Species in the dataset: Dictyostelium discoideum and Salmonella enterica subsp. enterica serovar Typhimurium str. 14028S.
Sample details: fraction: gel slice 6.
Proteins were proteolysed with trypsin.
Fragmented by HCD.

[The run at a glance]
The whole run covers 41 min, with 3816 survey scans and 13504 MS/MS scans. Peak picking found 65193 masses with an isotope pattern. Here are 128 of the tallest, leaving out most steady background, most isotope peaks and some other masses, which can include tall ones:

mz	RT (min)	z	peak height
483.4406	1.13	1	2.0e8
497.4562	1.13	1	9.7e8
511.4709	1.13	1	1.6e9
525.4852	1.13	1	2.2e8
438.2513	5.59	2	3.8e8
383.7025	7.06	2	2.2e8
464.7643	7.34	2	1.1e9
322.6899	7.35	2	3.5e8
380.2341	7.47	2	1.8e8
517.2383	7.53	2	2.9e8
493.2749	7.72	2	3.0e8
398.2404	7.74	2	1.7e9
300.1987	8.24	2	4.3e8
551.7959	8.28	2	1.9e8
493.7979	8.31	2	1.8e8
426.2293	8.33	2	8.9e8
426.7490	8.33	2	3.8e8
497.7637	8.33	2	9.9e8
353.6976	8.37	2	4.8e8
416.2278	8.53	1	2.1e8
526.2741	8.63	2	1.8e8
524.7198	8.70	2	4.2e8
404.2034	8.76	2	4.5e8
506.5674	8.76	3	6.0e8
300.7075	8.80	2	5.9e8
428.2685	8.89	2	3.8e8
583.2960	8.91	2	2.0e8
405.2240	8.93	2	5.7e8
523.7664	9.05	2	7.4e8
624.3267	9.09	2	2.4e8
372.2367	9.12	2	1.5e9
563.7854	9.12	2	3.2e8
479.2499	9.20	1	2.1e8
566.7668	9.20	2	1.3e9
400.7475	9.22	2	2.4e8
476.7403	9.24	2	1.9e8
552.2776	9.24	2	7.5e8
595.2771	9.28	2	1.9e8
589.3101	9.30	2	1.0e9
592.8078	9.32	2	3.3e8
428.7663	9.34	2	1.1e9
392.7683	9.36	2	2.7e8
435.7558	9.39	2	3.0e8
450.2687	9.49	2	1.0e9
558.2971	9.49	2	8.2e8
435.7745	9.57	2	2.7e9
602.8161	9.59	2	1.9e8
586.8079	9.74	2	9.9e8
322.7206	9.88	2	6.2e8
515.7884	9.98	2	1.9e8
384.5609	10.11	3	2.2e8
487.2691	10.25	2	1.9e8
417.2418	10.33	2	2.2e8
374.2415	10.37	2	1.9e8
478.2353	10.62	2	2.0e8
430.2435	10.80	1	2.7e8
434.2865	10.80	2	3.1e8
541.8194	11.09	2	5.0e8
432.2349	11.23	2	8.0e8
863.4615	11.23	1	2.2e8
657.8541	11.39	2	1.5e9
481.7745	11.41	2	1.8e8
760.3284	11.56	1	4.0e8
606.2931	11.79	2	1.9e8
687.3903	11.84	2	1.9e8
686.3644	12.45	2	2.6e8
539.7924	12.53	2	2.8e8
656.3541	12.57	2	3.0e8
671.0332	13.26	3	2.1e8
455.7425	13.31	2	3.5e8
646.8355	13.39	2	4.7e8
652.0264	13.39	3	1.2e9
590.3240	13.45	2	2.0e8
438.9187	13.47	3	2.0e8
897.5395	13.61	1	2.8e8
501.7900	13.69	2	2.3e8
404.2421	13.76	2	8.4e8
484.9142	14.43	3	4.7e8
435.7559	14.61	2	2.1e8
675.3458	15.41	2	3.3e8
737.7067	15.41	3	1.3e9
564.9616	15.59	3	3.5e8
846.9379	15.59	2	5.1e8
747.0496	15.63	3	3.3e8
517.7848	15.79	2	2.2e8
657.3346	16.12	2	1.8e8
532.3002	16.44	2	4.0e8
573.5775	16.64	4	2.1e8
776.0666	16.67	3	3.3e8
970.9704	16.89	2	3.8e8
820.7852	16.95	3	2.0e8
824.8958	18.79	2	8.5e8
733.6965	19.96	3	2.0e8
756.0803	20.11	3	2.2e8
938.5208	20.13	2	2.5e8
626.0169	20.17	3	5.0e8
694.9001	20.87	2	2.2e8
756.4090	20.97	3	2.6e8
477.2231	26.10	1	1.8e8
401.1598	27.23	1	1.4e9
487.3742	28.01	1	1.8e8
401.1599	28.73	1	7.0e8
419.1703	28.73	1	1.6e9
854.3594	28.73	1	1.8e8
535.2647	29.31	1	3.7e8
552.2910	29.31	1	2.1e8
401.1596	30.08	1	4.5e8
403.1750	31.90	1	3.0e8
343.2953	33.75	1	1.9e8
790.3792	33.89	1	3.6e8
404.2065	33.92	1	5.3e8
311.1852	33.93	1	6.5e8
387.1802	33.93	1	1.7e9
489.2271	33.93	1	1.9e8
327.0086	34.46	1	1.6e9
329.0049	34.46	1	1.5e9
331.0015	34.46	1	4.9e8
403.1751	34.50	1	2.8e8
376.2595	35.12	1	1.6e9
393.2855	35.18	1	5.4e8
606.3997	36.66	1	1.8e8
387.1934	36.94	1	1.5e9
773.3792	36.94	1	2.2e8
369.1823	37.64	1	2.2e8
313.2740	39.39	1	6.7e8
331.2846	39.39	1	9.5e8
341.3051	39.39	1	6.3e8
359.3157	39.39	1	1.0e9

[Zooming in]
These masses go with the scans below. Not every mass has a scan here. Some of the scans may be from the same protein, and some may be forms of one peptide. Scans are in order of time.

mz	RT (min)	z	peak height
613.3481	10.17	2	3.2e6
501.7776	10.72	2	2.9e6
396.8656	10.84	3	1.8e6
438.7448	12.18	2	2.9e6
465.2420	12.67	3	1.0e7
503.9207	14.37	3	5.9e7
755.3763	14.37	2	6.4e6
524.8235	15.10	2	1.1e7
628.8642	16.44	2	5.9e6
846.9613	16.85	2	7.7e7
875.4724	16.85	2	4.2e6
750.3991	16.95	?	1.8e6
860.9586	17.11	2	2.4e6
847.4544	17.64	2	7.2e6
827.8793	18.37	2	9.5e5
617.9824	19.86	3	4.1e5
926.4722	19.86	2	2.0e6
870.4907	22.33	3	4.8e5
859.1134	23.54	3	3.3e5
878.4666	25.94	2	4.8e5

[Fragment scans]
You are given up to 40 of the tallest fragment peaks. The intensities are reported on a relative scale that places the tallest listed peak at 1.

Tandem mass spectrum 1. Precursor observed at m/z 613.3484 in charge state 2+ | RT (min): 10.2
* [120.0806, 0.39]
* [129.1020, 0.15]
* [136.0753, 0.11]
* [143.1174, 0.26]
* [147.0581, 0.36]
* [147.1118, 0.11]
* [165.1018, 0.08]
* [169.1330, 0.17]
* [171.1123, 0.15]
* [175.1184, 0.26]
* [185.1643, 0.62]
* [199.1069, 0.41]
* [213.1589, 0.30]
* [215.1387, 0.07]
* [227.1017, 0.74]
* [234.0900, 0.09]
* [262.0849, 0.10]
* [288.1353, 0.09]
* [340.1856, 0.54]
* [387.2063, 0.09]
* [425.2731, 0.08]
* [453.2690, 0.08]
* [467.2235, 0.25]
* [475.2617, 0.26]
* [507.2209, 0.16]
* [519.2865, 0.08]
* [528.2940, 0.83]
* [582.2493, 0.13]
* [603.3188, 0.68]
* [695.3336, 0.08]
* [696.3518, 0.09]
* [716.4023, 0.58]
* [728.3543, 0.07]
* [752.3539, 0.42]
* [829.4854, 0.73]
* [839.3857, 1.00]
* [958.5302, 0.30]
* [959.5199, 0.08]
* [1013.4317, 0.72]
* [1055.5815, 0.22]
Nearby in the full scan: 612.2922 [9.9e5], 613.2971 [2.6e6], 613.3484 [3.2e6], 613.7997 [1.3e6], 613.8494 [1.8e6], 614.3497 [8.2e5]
Explained peaks:
143.12	a(2)
171.11	b(2)
175.12	y(1)
340.19	internal PEL
453.27	internal PELI
475.26	y(4)
519.29	y(9)-18^2
528.29	y(9)^2
603.32	y(5)
716.40	y(6)
829.49	y(7)
958.53	y(8)
1055.58	y(9)
Proposed peptides:
1. VAPELIQSNVR, probability 99%
Source protein: GlcNAc transferase (gnt2, Q54EX6)

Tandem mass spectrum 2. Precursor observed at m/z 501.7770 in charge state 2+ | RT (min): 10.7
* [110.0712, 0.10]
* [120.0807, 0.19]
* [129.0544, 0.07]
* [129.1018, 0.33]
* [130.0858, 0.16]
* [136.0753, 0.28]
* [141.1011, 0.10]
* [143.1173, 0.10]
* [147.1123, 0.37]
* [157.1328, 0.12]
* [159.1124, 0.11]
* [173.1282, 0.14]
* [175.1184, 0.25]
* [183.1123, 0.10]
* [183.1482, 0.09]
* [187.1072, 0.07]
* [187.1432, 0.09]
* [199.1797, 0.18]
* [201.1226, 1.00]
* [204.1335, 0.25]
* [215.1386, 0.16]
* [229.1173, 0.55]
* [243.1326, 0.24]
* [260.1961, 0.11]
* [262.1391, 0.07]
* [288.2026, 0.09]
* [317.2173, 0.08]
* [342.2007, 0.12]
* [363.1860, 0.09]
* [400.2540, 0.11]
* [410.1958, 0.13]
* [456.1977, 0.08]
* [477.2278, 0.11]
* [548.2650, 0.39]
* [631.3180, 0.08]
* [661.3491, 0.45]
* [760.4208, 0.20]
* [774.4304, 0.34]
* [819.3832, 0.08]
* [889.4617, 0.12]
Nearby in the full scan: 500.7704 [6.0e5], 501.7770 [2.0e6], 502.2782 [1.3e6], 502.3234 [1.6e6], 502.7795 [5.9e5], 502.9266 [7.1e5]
Explained peaks:
129.10	y(1)-18
130.09	y(1)-17
147.11	y(1)
201.12	a(2)
229.12	b(2)
262.14	y(2)
342.20	b(3)
363.19	y(3)
477.23	y(4)
548.27	y(5)
661.35	y(6)
774.43	y(7)
Proposed peptides:
1. DLLIANTDK, probability 99%
Source protein: Aldehyde dehydrogenase (DDB_G0276305, Q551V0)

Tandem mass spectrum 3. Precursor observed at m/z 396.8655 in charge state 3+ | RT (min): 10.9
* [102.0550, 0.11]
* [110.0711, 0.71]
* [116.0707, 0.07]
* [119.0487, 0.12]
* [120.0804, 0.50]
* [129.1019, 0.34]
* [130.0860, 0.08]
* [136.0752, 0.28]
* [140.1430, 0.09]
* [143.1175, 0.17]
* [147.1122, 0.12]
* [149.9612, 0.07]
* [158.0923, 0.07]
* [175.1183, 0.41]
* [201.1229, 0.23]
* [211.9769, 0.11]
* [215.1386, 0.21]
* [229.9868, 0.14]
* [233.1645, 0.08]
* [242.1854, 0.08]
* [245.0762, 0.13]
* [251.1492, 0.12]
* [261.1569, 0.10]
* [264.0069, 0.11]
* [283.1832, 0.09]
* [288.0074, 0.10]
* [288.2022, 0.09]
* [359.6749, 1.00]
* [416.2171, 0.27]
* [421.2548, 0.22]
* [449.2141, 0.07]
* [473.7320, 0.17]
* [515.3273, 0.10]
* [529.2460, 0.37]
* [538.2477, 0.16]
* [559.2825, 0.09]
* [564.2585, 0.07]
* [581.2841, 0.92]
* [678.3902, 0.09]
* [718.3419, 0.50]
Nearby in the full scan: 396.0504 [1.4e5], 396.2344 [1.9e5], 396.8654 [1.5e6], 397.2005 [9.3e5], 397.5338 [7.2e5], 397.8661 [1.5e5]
Explained peaks:
102.06	Imm-E
110.07	Imm-H
120.08	Imm-F
158.09	y(1)-17
175.12	y(1)
215.14	a(2)
245.08	internal ED
251.15	internal IH
359.67	y(5)^2
416.22	y(6)^2
421.25	y(3)
473.73	y(7)^2
529.25	y(8)-18^2
538.25	y(8)^2
564.26	y(4)-17
581.28	y(4)
718.34	y(5)
Proposed peptides:
1. LEDIHC[Carbamidomethyl]FVR, probability 99%
Source protein: SH3 and F-BAR domain-containing protein DDB_G0274695 (DDB_G0274695, Q555L8)

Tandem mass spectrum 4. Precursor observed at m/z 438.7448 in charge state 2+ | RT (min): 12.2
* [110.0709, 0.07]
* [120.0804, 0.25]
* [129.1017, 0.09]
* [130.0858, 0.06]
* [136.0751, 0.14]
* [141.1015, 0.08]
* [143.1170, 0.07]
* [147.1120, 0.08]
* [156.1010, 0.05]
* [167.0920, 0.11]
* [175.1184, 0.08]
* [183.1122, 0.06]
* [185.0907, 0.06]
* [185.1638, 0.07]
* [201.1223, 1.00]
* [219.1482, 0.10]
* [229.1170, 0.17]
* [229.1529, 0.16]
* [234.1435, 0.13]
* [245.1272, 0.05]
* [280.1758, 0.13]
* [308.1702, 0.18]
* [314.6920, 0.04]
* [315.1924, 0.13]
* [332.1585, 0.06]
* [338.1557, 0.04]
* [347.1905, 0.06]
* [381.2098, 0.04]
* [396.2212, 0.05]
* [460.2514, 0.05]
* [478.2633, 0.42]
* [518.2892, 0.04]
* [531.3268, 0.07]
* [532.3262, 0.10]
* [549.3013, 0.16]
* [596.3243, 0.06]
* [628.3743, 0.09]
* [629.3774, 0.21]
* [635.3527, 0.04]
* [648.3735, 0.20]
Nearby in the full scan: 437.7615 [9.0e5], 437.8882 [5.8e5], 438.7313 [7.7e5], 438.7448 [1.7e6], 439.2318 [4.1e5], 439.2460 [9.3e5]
Explained peaks:
120.08	Imm-F
129.10	y(1)-18
130.09	y(1)-17
147.11	y(1)
201.12	a(2)
229.12	b(2)
234.14	y(2)
245.13	internal PF
332.16	internal PFS
381.21	y(3)
460.25	y(4)-18
478.26	y(4)
549.30	y(5)
648.37	y(6)
Proposed peptides:
1. DIVAPFSK, probability 95%
Source protein: SH3 and F-BAR domain-containing protein DDB_G0274695 (DDB_G0274695, Q555L8)

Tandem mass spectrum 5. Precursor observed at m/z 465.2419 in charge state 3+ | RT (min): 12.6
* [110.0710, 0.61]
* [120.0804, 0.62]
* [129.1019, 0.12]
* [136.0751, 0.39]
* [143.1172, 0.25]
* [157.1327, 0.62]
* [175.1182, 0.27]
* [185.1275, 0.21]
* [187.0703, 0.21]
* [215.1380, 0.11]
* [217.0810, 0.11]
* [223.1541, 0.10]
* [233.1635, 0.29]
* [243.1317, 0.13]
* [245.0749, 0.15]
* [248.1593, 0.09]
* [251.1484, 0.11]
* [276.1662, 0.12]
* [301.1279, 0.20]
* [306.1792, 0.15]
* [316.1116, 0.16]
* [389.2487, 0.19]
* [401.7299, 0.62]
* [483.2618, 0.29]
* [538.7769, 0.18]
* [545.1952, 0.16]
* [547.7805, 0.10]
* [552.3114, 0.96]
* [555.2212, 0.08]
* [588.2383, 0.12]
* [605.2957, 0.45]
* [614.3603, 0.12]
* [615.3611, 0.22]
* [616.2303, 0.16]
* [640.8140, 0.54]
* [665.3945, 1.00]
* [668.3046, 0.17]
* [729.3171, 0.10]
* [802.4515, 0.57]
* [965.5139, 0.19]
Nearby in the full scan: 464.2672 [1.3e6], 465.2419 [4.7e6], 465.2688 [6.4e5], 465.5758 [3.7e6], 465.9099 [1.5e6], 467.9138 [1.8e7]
Explained peaks:
110.07	Imm-H
136.08	Imm-Y
157.13	a(2)
175.12	y(1)
185.13	b(2)
187.07	internal AN[Deamidated]
215.14	internal LT
217.08	internal N[Deamidated]E-28
223.15	internal HI-28
245.07	internal N[Deamidated]E
251.15	internal HI
276.17	y(2)
301.13	internal YH
316.11	internal AN[Deamidated]E
389.25	y(3)
401.73	y(6)^2
483.26	y(7)^2
538.78	y(8)-18^2
545.20	internal N[Deamidated]EYH
547.78	y(8)^2
552.31	y(4)
605.30	y(9)^2
640.81	y(10)^2
665.39	y(5)
729.32	b(6)
802.45	y(6)
965.51	y(7)
Proposed peptides:
1. LAN[Deamidated]EYHIYLTR, probability 99%
Source protein: Aspartate aminotransferase, mitochondrial (aatA, Q55F21)

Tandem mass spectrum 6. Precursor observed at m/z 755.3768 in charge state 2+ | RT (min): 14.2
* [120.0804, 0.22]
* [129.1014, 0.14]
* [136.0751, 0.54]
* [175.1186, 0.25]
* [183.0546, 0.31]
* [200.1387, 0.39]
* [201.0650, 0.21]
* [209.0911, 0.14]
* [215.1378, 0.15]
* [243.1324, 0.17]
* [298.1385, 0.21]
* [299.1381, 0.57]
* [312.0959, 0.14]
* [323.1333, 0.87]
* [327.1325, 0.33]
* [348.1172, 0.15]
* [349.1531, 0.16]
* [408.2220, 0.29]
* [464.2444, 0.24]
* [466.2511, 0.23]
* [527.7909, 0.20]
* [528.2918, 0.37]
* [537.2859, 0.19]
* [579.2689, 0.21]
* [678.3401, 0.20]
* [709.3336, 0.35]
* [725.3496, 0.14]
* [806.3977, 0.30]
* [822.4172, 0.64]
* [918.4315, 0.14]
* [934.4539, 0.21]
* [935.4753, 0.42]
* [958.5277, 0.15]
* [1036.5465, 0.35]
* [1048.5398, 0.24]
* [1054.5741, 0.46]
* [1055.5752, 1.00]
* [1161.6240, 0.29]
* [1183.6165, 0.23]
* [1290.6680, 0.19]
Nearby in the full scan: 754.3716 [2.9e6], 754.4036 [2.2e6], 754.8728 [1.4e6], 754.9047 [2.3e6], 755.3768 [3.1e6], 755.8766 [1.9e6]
Explained peaks:
120.08	Imm-F
136.08	Imm-Y
175.12	y(1)
299.14	a(2)
327.13	b(2)
466.25	y(4)
537.29	y(5)
709.33	y(6)
822.42	y(7)
1036.55	y(9)
1183.62	y(10)
Proposed peptides:
1. YYFTIID[Carbamidomethyl]APGHR, probability 90%
Source protein: Elongation factor 1-alpha (eef1a1, P0CT31)

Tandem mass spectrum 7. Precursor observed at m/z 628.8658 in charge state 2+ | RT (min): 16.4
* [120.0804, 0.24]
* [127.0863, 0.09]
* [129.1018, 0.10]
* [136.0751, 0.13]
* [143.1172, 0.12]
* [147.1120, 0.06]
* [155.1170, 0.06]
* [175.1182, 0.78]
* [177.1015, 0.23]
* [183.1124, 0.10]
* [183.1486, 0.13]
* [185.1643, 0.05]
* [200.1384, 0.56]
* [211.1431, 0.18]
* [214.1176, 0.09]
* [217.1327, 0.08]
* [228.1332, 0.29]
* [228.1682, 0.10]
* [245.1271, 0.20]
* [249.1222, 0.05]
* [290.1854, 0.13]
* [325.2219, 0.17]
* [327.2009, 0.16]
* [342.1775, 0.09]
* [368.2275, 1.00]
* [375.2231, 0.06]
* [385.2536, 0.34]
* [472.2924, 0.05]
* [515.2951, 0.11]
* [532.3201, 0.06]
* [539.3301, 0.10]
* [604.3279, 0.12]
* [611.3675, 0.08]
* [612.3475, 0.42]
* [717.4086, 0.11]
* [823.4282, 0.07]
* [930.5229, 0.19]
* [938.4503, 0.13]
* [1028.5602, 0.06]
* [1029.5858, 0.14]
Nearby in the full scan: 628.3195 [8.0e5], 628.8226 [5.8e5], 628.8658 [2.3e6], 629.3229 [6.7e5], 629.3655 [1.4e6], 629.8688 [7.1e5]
Explained peaks:
129.10	y(1)-18
147.11	y(1)
200.14	a(2)
228.13	b(2)
327.20	b(3)
375.22	y(3)
515.30	y(9)^2
604.33	y(5)
717.41	y(6)
930.52	y(8)
1029.59	y(9)
Proposed peptides:
1. NLVNVITQIDK, probability 85%
Source protein: SH3 and F-BAR domain-containing protein DDB_G0274695 (DDB_G0274695, Q555L8)

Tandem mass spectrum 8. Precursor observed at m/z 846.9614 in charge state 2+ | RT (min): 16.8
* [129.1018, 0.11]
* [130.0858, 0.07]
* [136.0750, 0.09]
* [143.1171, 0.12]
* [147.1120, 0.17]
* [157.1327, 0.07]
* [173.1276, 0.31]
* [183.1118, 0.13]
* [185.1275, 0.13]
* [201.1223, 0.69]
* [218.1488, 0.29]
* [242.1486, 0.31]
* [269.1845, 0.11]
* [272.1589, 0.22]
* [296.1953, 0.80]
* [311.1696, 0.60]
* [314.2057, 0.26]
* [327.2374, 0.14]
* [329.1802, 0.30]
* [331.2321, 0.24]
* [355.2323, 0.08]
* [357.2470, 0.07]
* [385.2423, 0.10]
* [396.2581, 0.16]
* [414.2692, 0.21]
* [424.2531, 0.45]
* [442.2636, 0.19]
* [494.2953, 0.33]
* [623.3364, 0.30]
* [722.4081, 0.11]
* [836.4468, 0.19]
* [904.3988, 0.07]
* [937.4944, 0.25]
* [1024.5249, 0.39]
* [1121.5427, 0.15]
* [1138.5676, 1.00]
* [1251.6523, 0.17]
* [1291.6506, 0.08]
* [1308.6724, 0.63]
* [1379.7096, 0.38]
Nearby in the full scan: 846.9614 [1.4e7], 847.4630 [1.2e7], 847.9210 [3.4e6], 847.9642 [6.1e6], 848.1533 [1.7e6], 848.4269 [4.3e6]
Explained peaks:
129.10	y(1)-18
130.09	y(1)-17
136.08	Imm-Y
147.11	y(1)
157.13	internal IA-28
173.13	a(2)
183.11	b(2)-18
185.13	internal IA
201.12	b(2)
218.15	y(2)
242.15	internal IAG
272.16	internal SIA
296.20	b(3)-18
314.21	b(3)
329.18	internal SIAG
331.23	y(3)
355.23	internal IAGI
357.25	a(4)
385.24	b(4)
414.27	a(5)
424.25	b(5)-18
442.26	b(5)
494.30	y(4)
623.34	y(5)
722.41	y(6)
836.45	y(7)
937.49	y(8)
1024.52	y(9)
1121.54	y(10)-17
1138.57	y(10)
1251.65	y(11)
1291.65	y(12)-17
1308.67	y(12)
1379.71	y(13)
Proposed peptides:
1. ISIAGINSTNVEYLAK, probability 99%
Source protein: Aspartate aminotransferase, mitochondrial (aatA, Q55F21)

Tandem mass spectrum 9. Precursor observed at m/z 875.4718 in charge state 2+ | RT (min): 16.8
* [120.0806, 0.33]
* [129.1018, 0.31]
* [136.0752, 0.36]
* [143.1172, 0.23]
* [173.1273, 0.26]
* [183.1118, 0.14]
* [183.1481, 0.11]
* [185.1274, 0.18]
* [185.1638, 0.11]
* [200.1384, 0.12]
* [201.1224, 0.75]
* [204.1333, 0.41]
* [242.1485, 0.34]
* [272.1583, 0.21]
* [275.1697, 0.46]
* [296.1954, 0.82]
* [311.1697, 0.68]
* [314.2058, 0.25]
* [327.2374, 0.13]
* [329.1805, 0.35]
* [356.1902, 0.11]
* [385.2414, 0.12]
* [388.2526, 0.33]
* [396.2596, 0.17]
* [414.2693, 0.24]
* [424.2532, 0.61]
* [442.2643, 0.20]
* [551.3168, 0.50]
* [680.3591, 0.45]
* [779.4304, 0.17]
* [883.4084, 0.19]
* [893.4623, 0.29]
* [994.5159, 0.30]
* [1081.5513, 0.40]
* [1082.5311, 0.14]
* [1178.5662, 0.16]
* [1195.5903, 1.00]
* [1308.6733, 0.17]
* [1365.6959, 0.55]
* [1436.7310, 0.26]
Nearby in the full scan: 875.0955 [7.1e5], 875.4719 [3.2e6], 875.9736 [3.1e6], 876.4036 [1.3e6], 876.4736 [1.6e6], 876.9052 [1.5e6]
Explained peaks: no ion series assigned
Proposed peptides: unknown

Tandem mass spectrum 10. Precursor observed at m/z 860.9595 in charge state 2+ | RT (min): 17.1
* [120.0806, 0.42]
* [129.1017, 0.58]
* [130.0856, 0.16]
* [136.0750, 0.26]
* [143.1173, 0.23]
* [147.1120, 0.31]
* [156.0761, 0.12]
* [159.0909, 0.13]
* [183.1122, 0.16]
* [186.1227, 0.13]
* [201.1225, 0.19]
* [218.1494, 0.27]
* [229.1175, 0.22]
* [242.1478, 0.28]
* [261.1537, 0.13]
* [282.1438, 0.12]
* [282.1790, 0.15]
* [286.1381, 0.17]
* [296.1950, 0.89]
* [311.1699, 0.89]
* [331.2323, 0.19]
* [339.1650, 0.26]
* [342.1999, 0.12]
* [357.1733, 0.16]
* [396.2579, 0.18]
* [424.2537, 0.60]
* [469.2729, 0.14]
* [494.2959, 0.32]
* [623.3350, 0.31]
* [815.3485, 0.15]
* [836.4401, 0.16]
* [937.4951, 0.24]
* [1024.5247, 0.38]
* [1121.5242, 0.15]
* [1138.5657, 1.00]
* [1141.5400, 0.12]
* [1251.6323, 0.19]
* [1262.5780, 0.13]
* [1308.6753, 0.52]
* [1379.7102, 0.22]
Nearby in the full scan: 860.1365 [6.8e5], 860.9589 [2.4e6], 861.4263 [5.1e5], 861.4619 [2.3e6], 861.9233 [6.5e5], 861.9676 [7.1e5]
Explained peaks:
129.10	y(1)-18
130.09	y(1)-17
136.08	Imm-Y
147.11	y(1)
201.12	a(2)
218.15	y(2)
229.12	b(2)
242.15	internal IAG
331.23	y(3)
342.20	b(3)
357.17	internal S[Formyl]IAG
494.30	y(4)
623.34	y(5)
836.44	y(7)
937.50	y(8)
1024.52	y(9)
1138.57	y(10)
1308.68	y(12)
1379.71	y(13)
Proposed peptides:
1. IS[Formyl]IAGINSTNVEYLAK, probability 40%
2. [Formyl]-ISIAGINSTNVEYLAK, probability 30%
Source protein: Aspartate aminotransferase, mitochondrial (aatA, Q55F21), if the peptide is right

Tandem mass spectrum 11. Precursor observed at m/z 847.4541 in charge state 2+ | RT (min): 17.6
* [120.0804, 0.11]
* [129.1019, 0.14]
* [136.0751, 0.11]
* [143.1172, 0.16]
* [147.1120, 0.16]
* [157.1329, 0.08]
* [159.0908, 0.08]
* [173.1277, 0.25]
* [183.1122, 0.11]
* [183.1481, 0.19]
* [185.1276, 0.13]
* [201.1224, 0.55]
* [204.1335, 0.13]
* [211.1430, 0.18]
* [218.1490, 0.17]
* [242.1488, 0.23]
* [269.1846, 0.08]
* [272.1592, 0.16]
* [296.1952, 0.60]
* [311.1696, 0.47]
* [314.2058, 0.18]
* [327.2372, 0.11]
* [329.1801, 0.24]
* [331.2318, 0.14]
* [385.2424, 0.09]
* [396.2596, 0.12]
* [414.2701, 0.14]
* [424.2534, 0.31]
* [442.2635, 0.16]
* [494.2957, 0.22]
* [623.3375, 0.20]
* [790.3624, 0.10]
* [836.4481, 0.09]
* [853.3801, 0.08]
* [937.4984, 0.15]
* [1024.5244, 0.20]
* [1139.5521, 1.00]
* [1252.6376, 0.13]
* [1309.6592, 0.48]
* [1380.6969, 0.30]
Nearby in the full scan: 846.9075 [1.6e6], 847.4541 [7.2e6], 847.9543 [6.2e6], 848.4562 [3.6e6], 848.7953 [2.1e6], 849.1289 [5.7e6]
Relative to scan 8, this peptide measures about 0.99 Da heavier. The peaks in common include that scan's y(1), y(2), y(3), y(4), y(5), y(7), y(8) and y(9). Moved by the same mass: scan 8's y(10) to 1139.55, y(11) to 1252.64, y(12) to 1309.66, y(13) to 1380.70.
Explained peaks:
129.10	y(1)-18
136.08	Imm-Y
147.11	y(1)
157.13	internal IA-28
173.13	a(2)
183.11	b(2)-18
185.13	internal IA
201.12	b(2)
218.15	y(2)
242.15	internal IAG
272.16	internal SIA
296.20	b(3)-18
314.21	b(3)
329.18	internal SIAG
331.23	y(3)
385.24	b(4)
414.27	a(5)
424.25	b(5)-18
442.26	b(5)
494.30	y(4)
623.34	y(5)
836.45	y(7)
937.50	y(8)
1024.52	y(9)
1139.55	y(10)
1252.64	y(11)
1309.66	y(12)
1380.70	y(13)
Proposed peptides:
1. ISIAGIN[Deamidated]STNVEYLAK, probability 99%
Source protein: Aspartate aminotransferase, mitochondrial (aatA, Q55F21)

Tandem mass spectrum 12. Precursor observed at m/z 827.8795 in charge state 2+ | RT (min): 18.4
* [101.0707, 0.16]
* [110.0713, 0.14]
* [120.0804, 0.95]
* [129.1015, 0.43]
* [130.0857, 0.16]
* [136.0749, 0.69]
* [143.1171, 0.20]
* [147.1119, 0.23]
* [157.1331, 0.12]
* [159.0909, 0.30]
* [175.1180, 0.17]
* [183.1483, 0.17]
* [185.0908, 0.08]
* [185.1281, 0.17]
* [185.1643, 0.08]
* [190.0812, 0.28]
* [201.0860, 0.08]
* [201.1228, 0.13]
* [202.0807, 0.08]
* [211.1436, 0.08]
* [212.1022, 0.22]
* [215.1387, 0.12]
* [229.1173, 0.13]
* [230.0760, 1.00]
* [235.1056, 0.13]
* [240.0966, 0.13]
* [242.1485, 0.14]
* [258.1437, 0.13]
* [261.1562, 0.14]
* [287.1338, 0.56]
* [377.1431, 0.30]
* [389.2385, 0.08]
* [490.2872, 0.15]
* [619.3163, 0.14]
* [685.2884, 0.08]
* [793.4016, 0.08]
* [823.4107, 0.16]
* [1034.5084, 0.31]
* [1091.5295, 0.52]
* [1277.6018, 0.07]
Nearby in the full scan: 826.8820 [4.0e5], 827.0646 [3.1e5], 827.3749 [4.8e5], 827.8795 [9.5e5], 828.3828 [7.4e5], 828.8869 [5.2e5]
Explained peaks:
120.08	Imm-F
129.10	y(1)-18
130.09	y(1)-17
147.11	y(1)
159.09	Imm-W
202.08	a(2)
212.10	internal PN
215.14	internal TI
230.08	b(2)
258.14	y(2)-18
377.14	b(3)
389.24	y(3)
490.29	y(4)
823.41	y(7)
1034.51	y(9)
1091.53	y(10)
1277.60	y(11)
Proposed peptides:
1. DNFWGPNGFETIEK isolated at M+1, probability 99%
Source protein: SH3 and F-BAR domain-containing protein DDB_G0274695 (DDB_G0274695, Q555L8)

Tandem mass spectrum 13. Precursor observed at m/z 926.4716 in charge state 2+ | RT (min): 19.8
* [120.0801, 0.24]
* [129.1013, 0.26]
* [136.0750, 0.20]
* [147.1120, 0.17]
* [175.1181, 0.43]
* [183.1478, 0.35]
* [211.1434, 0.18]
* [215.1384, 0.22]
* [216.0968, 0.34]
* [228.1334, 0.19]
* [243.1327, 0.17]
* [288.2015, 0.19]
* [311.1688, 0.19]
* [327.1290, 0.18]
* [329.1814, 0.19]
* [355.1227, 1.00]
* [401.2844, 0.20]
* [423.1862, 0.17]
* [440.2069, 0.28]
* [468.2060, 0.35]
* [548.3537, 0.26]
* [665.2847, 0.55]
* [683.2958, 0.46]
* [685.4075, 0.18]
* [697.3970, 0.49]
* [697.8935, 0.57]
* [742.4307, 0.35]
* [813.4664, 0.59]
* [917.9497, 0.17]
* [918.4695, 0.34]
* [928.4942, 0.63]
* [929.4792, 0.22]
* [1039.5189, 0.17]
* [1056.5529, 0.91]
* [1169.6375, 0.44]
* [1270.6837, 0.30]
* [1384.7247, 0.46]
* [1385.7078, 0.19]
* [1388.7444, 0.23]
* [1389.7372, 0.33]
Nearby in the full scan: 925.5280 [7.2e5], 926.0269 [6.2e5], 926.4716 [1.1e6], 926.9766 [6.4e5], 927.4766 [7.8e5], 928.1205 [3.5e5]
Explained peaks:
120.08	Imm-F
175.12	y(1)
215.14	internal TL
216.10	internal NT
228.13	internal IN
243.13	internal EI
288.20	y(2)
311.17	internal INT-18
327.13	a(3)
329.18	internal INT
355.12	b(3)
401.28	y(3)
468.21	b(4)
548.35	y(4)
665.28	b(6)-18
683.30	b(6)
685.41	y(5)
742.43	y(6)
813.47	y(7)
917.95	precursor-17^2
928.49	y(8)
1039.52	y(9)-17
1056.55	y(9)
1169.64	y(10)
1270.68	y(11)
1384.72	y(12)
Proposed peptides:
1. [Gln->pyro-Glu]-QNEINTLQDAGHFLLR, probability 99%
Source protein: Protein phosphatase 2C-related protein (DDB_G0285649, Q54MU8)

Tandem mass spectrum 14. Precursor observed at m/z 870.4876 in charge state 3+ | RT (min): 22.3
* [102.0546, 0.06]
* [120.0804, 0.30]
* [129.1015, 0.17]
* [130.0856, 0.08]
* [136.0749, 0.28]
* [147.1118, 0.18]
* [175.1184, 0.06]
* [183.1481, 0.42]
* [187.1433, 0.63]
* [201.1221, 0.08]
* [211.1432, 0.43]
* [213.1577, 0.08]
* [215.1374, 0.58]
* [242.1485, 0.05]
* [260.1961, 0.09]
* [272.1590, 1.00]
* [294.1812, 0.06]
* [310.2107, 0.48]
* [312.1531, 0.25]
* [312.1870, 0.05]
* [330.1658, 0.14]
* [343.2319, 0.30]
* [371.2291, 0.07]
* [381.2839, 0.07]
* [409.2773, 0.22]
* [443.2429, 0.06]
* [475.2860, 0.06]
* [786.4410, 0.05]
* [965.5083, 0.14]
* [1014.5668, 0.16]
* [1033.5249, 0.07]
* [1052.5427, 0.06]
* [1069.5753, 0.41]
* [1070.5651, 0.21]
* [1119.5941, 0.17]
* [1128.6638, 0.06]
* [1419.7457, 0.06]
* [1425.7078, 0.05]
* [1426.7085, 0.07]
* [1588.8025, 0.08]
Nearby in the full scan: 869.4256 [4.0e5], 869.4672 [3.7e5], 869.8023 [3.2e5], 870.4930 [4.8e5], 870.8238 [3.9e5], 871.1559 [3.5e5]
Explained peaks:
120.08	Imm-F
129.10	y(1)-18
130.09	y(1)-17
136.07	Imm-Y
147.11	y(1)
183.15	internal PI-28
187.14	a(2)
201.12	internal VT
211.14	internal PI
213.16	internal IV
215.14	b(2)
242.15	internal LQ
260.20	y(2)
272.16	b(3)
310.21	internal VPI
343.23	a(4)
371.23	b(4)
409.28	internal VPIV
475.29	y(4)
1052.54	y(9)-17
1069.58	y(9)
1588.80	y(13)
Proposed peptides:
1. TLGVPIVVLQYDQLPHFNVTNLK isolated at M+1, probability 85%
Source protein: Protein phosphatase 2C-related protein (DDB_G0285649, Q54MU8)

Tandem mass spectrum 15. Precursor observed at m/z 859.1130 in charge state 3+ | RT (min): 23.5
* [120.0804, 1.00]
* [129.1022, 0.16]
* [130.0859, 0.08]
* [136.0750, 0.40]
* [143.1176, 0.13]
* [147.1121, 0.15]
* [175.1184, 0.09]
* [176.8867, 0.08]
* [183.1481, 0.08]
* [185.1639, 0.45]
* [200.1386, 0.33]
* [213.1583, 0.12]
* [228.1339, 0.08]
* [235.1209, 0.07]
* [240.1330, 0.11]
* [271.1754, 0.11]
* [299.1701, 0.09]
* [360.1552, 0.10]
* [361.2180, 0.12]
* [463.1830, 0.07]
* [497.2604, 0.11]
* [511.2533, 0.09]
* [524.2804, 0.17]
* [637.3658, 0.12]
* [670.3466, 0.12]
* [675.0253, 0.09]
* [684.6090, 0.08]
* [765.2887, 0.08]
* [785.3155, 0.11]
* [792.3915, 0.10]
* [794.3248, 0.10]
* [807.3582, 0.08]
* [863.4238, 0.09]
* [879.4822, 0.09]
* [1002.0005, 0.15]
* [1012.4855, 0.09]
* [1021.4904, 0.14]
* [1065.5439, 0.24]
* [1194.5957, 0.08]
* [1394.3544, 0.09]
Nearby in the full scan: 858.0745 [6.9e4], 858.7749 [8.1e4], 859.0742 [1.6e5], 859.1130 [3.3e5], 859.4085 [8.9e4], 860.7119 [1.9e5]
Explained peaks:
120.08	Imm-F
136.08	Imm-Y
175.12	y(1)
185.16	a(2)
200.14	internal NL-28
213.16	b(2)
228.13	internal NL
360.16	internal PFD
361.22	y(3)
463.18	internal FEGE
524.28	y(4)
637.37	y(5)
879.48	y(7)
1002.00	y(17)^2
1065.54	y(9)
1194.60	y(10)
Proposed peptides:
1. LVPFDPHLSNLFEGEEILYSVR isolated at M+1, probability 90%
Source protein: GlcNAc transferase (gnt2, Q54EX6)

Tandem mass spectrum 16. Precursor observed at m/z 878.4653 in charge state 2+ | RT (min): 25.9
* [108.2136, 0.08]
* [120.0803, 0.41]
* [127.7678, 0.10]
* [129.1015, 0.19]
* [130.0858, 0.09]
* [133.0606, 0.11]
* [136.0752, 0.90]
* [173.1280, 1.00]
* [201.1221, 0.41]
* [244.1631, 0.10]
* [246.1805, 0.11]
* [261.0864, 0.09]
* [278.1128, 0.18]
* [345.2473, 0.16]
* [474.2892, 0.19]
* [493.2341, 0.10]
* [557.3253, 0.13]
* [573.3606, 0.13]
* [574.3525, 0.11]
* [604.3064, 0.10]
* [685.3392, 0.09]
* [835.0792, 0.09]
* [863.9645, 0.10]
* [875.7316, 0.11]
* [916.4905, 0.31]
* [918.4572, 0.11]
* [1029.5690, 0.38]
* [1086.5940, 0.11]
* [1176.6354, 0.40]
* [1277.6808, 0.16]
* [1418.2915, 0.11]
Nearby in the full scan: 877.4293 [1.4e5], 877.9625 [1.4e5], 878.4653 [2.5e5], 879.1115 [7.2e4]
Explained peaks:
120.08	Imm-F
129.10	y(1)-18
130.09	y(1)-17
136.08	Imm-Y
173.13	a(2)
201.12	b(2)
246.18	y(2)
278.11	internal YN
345.25	y(3)
474.29	y(4)
573.36	y(5)
916.49	y(8)
1029.57	y(9)
1176.64	y(10)
1277.68	y(11)
Proposed peptides:
1. SIYNTFIDDLVEVVK isolated at M+1, probability 99%
Source protein: Aldehyde dehydrogenase (DDB_G0276305, Q551V0)

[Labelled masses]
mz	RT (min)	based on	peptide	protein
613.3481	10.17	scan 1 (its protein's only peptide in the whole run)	VAPELIQSNVR	gnt2 (rests on one peptide)
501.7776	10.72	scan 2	DLLIANTDK	Aldehyde dehydrogenase (Q551V0)
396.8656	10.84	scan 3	LEDIHC[Carbamidomethyl]FVR	DDB_G0274695
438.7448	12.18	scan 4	DIVAPFSK	DDB_G0274695
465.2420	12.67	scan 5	LAN[Deamidated]EYHIYLTR	aatA
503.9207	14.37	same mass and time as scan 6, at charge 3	YYFTIID[Carbamidomethyl]APGHR	eef1a1
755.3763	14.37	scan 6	YYFTIID[Carbamidomethyl]APGHR	eef1a1
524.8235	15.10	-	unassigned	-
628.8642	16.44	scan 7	NLVNVITQIDK	DDB_G0274695
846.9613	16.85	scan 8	ISIAGINSTNVEYLAK	aatA
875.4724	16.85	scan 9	unassigned	-
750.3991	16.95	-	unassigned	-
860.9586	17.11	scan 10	IS[Formyl]IAGINSTNVEYLAK (only a guess)	aatA, if the peptide is right
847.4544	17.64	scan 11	ISIAGIN[Deamidated]STNVEYLAK	aatA
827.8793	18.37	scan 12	DNFWGPNGFETIEK isolated at M+1	DDB_G0274695
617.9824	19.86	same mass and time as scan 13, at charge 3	[Gln->pyro-Glu]-QNEINTLQDAGHFLLR	Protein phosphatase 2C-related protein (Q54MU8)
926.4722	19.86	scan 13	[Gln->pyro-Glu]-QNEINTLQDAGHFLLR	Protein phosphatase 2C-related protein (Q54MU8)
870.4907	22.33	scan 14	TLGVPIVVLQYDQLPHFNVTNLK isolated at M+1	Protein phosphatase 2C-related protein (Q54MU8)
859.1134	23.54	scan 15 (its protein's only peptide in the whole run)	LVPFDPHLSNLFEGEEILYSVR isolated at M+1	gnt2 (rests on one peptide)
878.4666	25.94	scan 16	SIYNTFIDDLVEVVK isolated at M+1	Aldehyde dehydrogenase (Q551V0)

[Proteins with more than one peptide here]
- Scans 1 and 15: 2 peptides of GlcNAc transferase (gnt2, Q54EX6). These scans cover residues 126-136 and 274-295 of its 403 residues.
- Scans 2 and 16: 2 peptides of Aldehyde dehydrogenase (DDB_G0276305, Q551V0). These scans cover residues 119-127 and 336-350 of its 625 residues.
- Scans 3, 4, 7 and 12: 4 peptides of SH3 and F-BAR domain-containing protein DDB_G0274695 (DDB_G0274695, Q555L8). These scans cover residues 7-20, 94-101 and 245-264 of its 389 residues.
- Scans 5, 8 and 11: 2 peptides of Aspartate aminotransferase, mitochondrial (aatA, Q55F21). These scans cover residues 388-398 and 402-417 of its 426 residues. Scan 10 may belong here too.
- Scans 13 and 14: 2 peptides of Protein phosphatase 2C-related protein (DDB_G0285649, Q54MU8). These scans cover residues 2-24 and 108-123 of its 398 residues.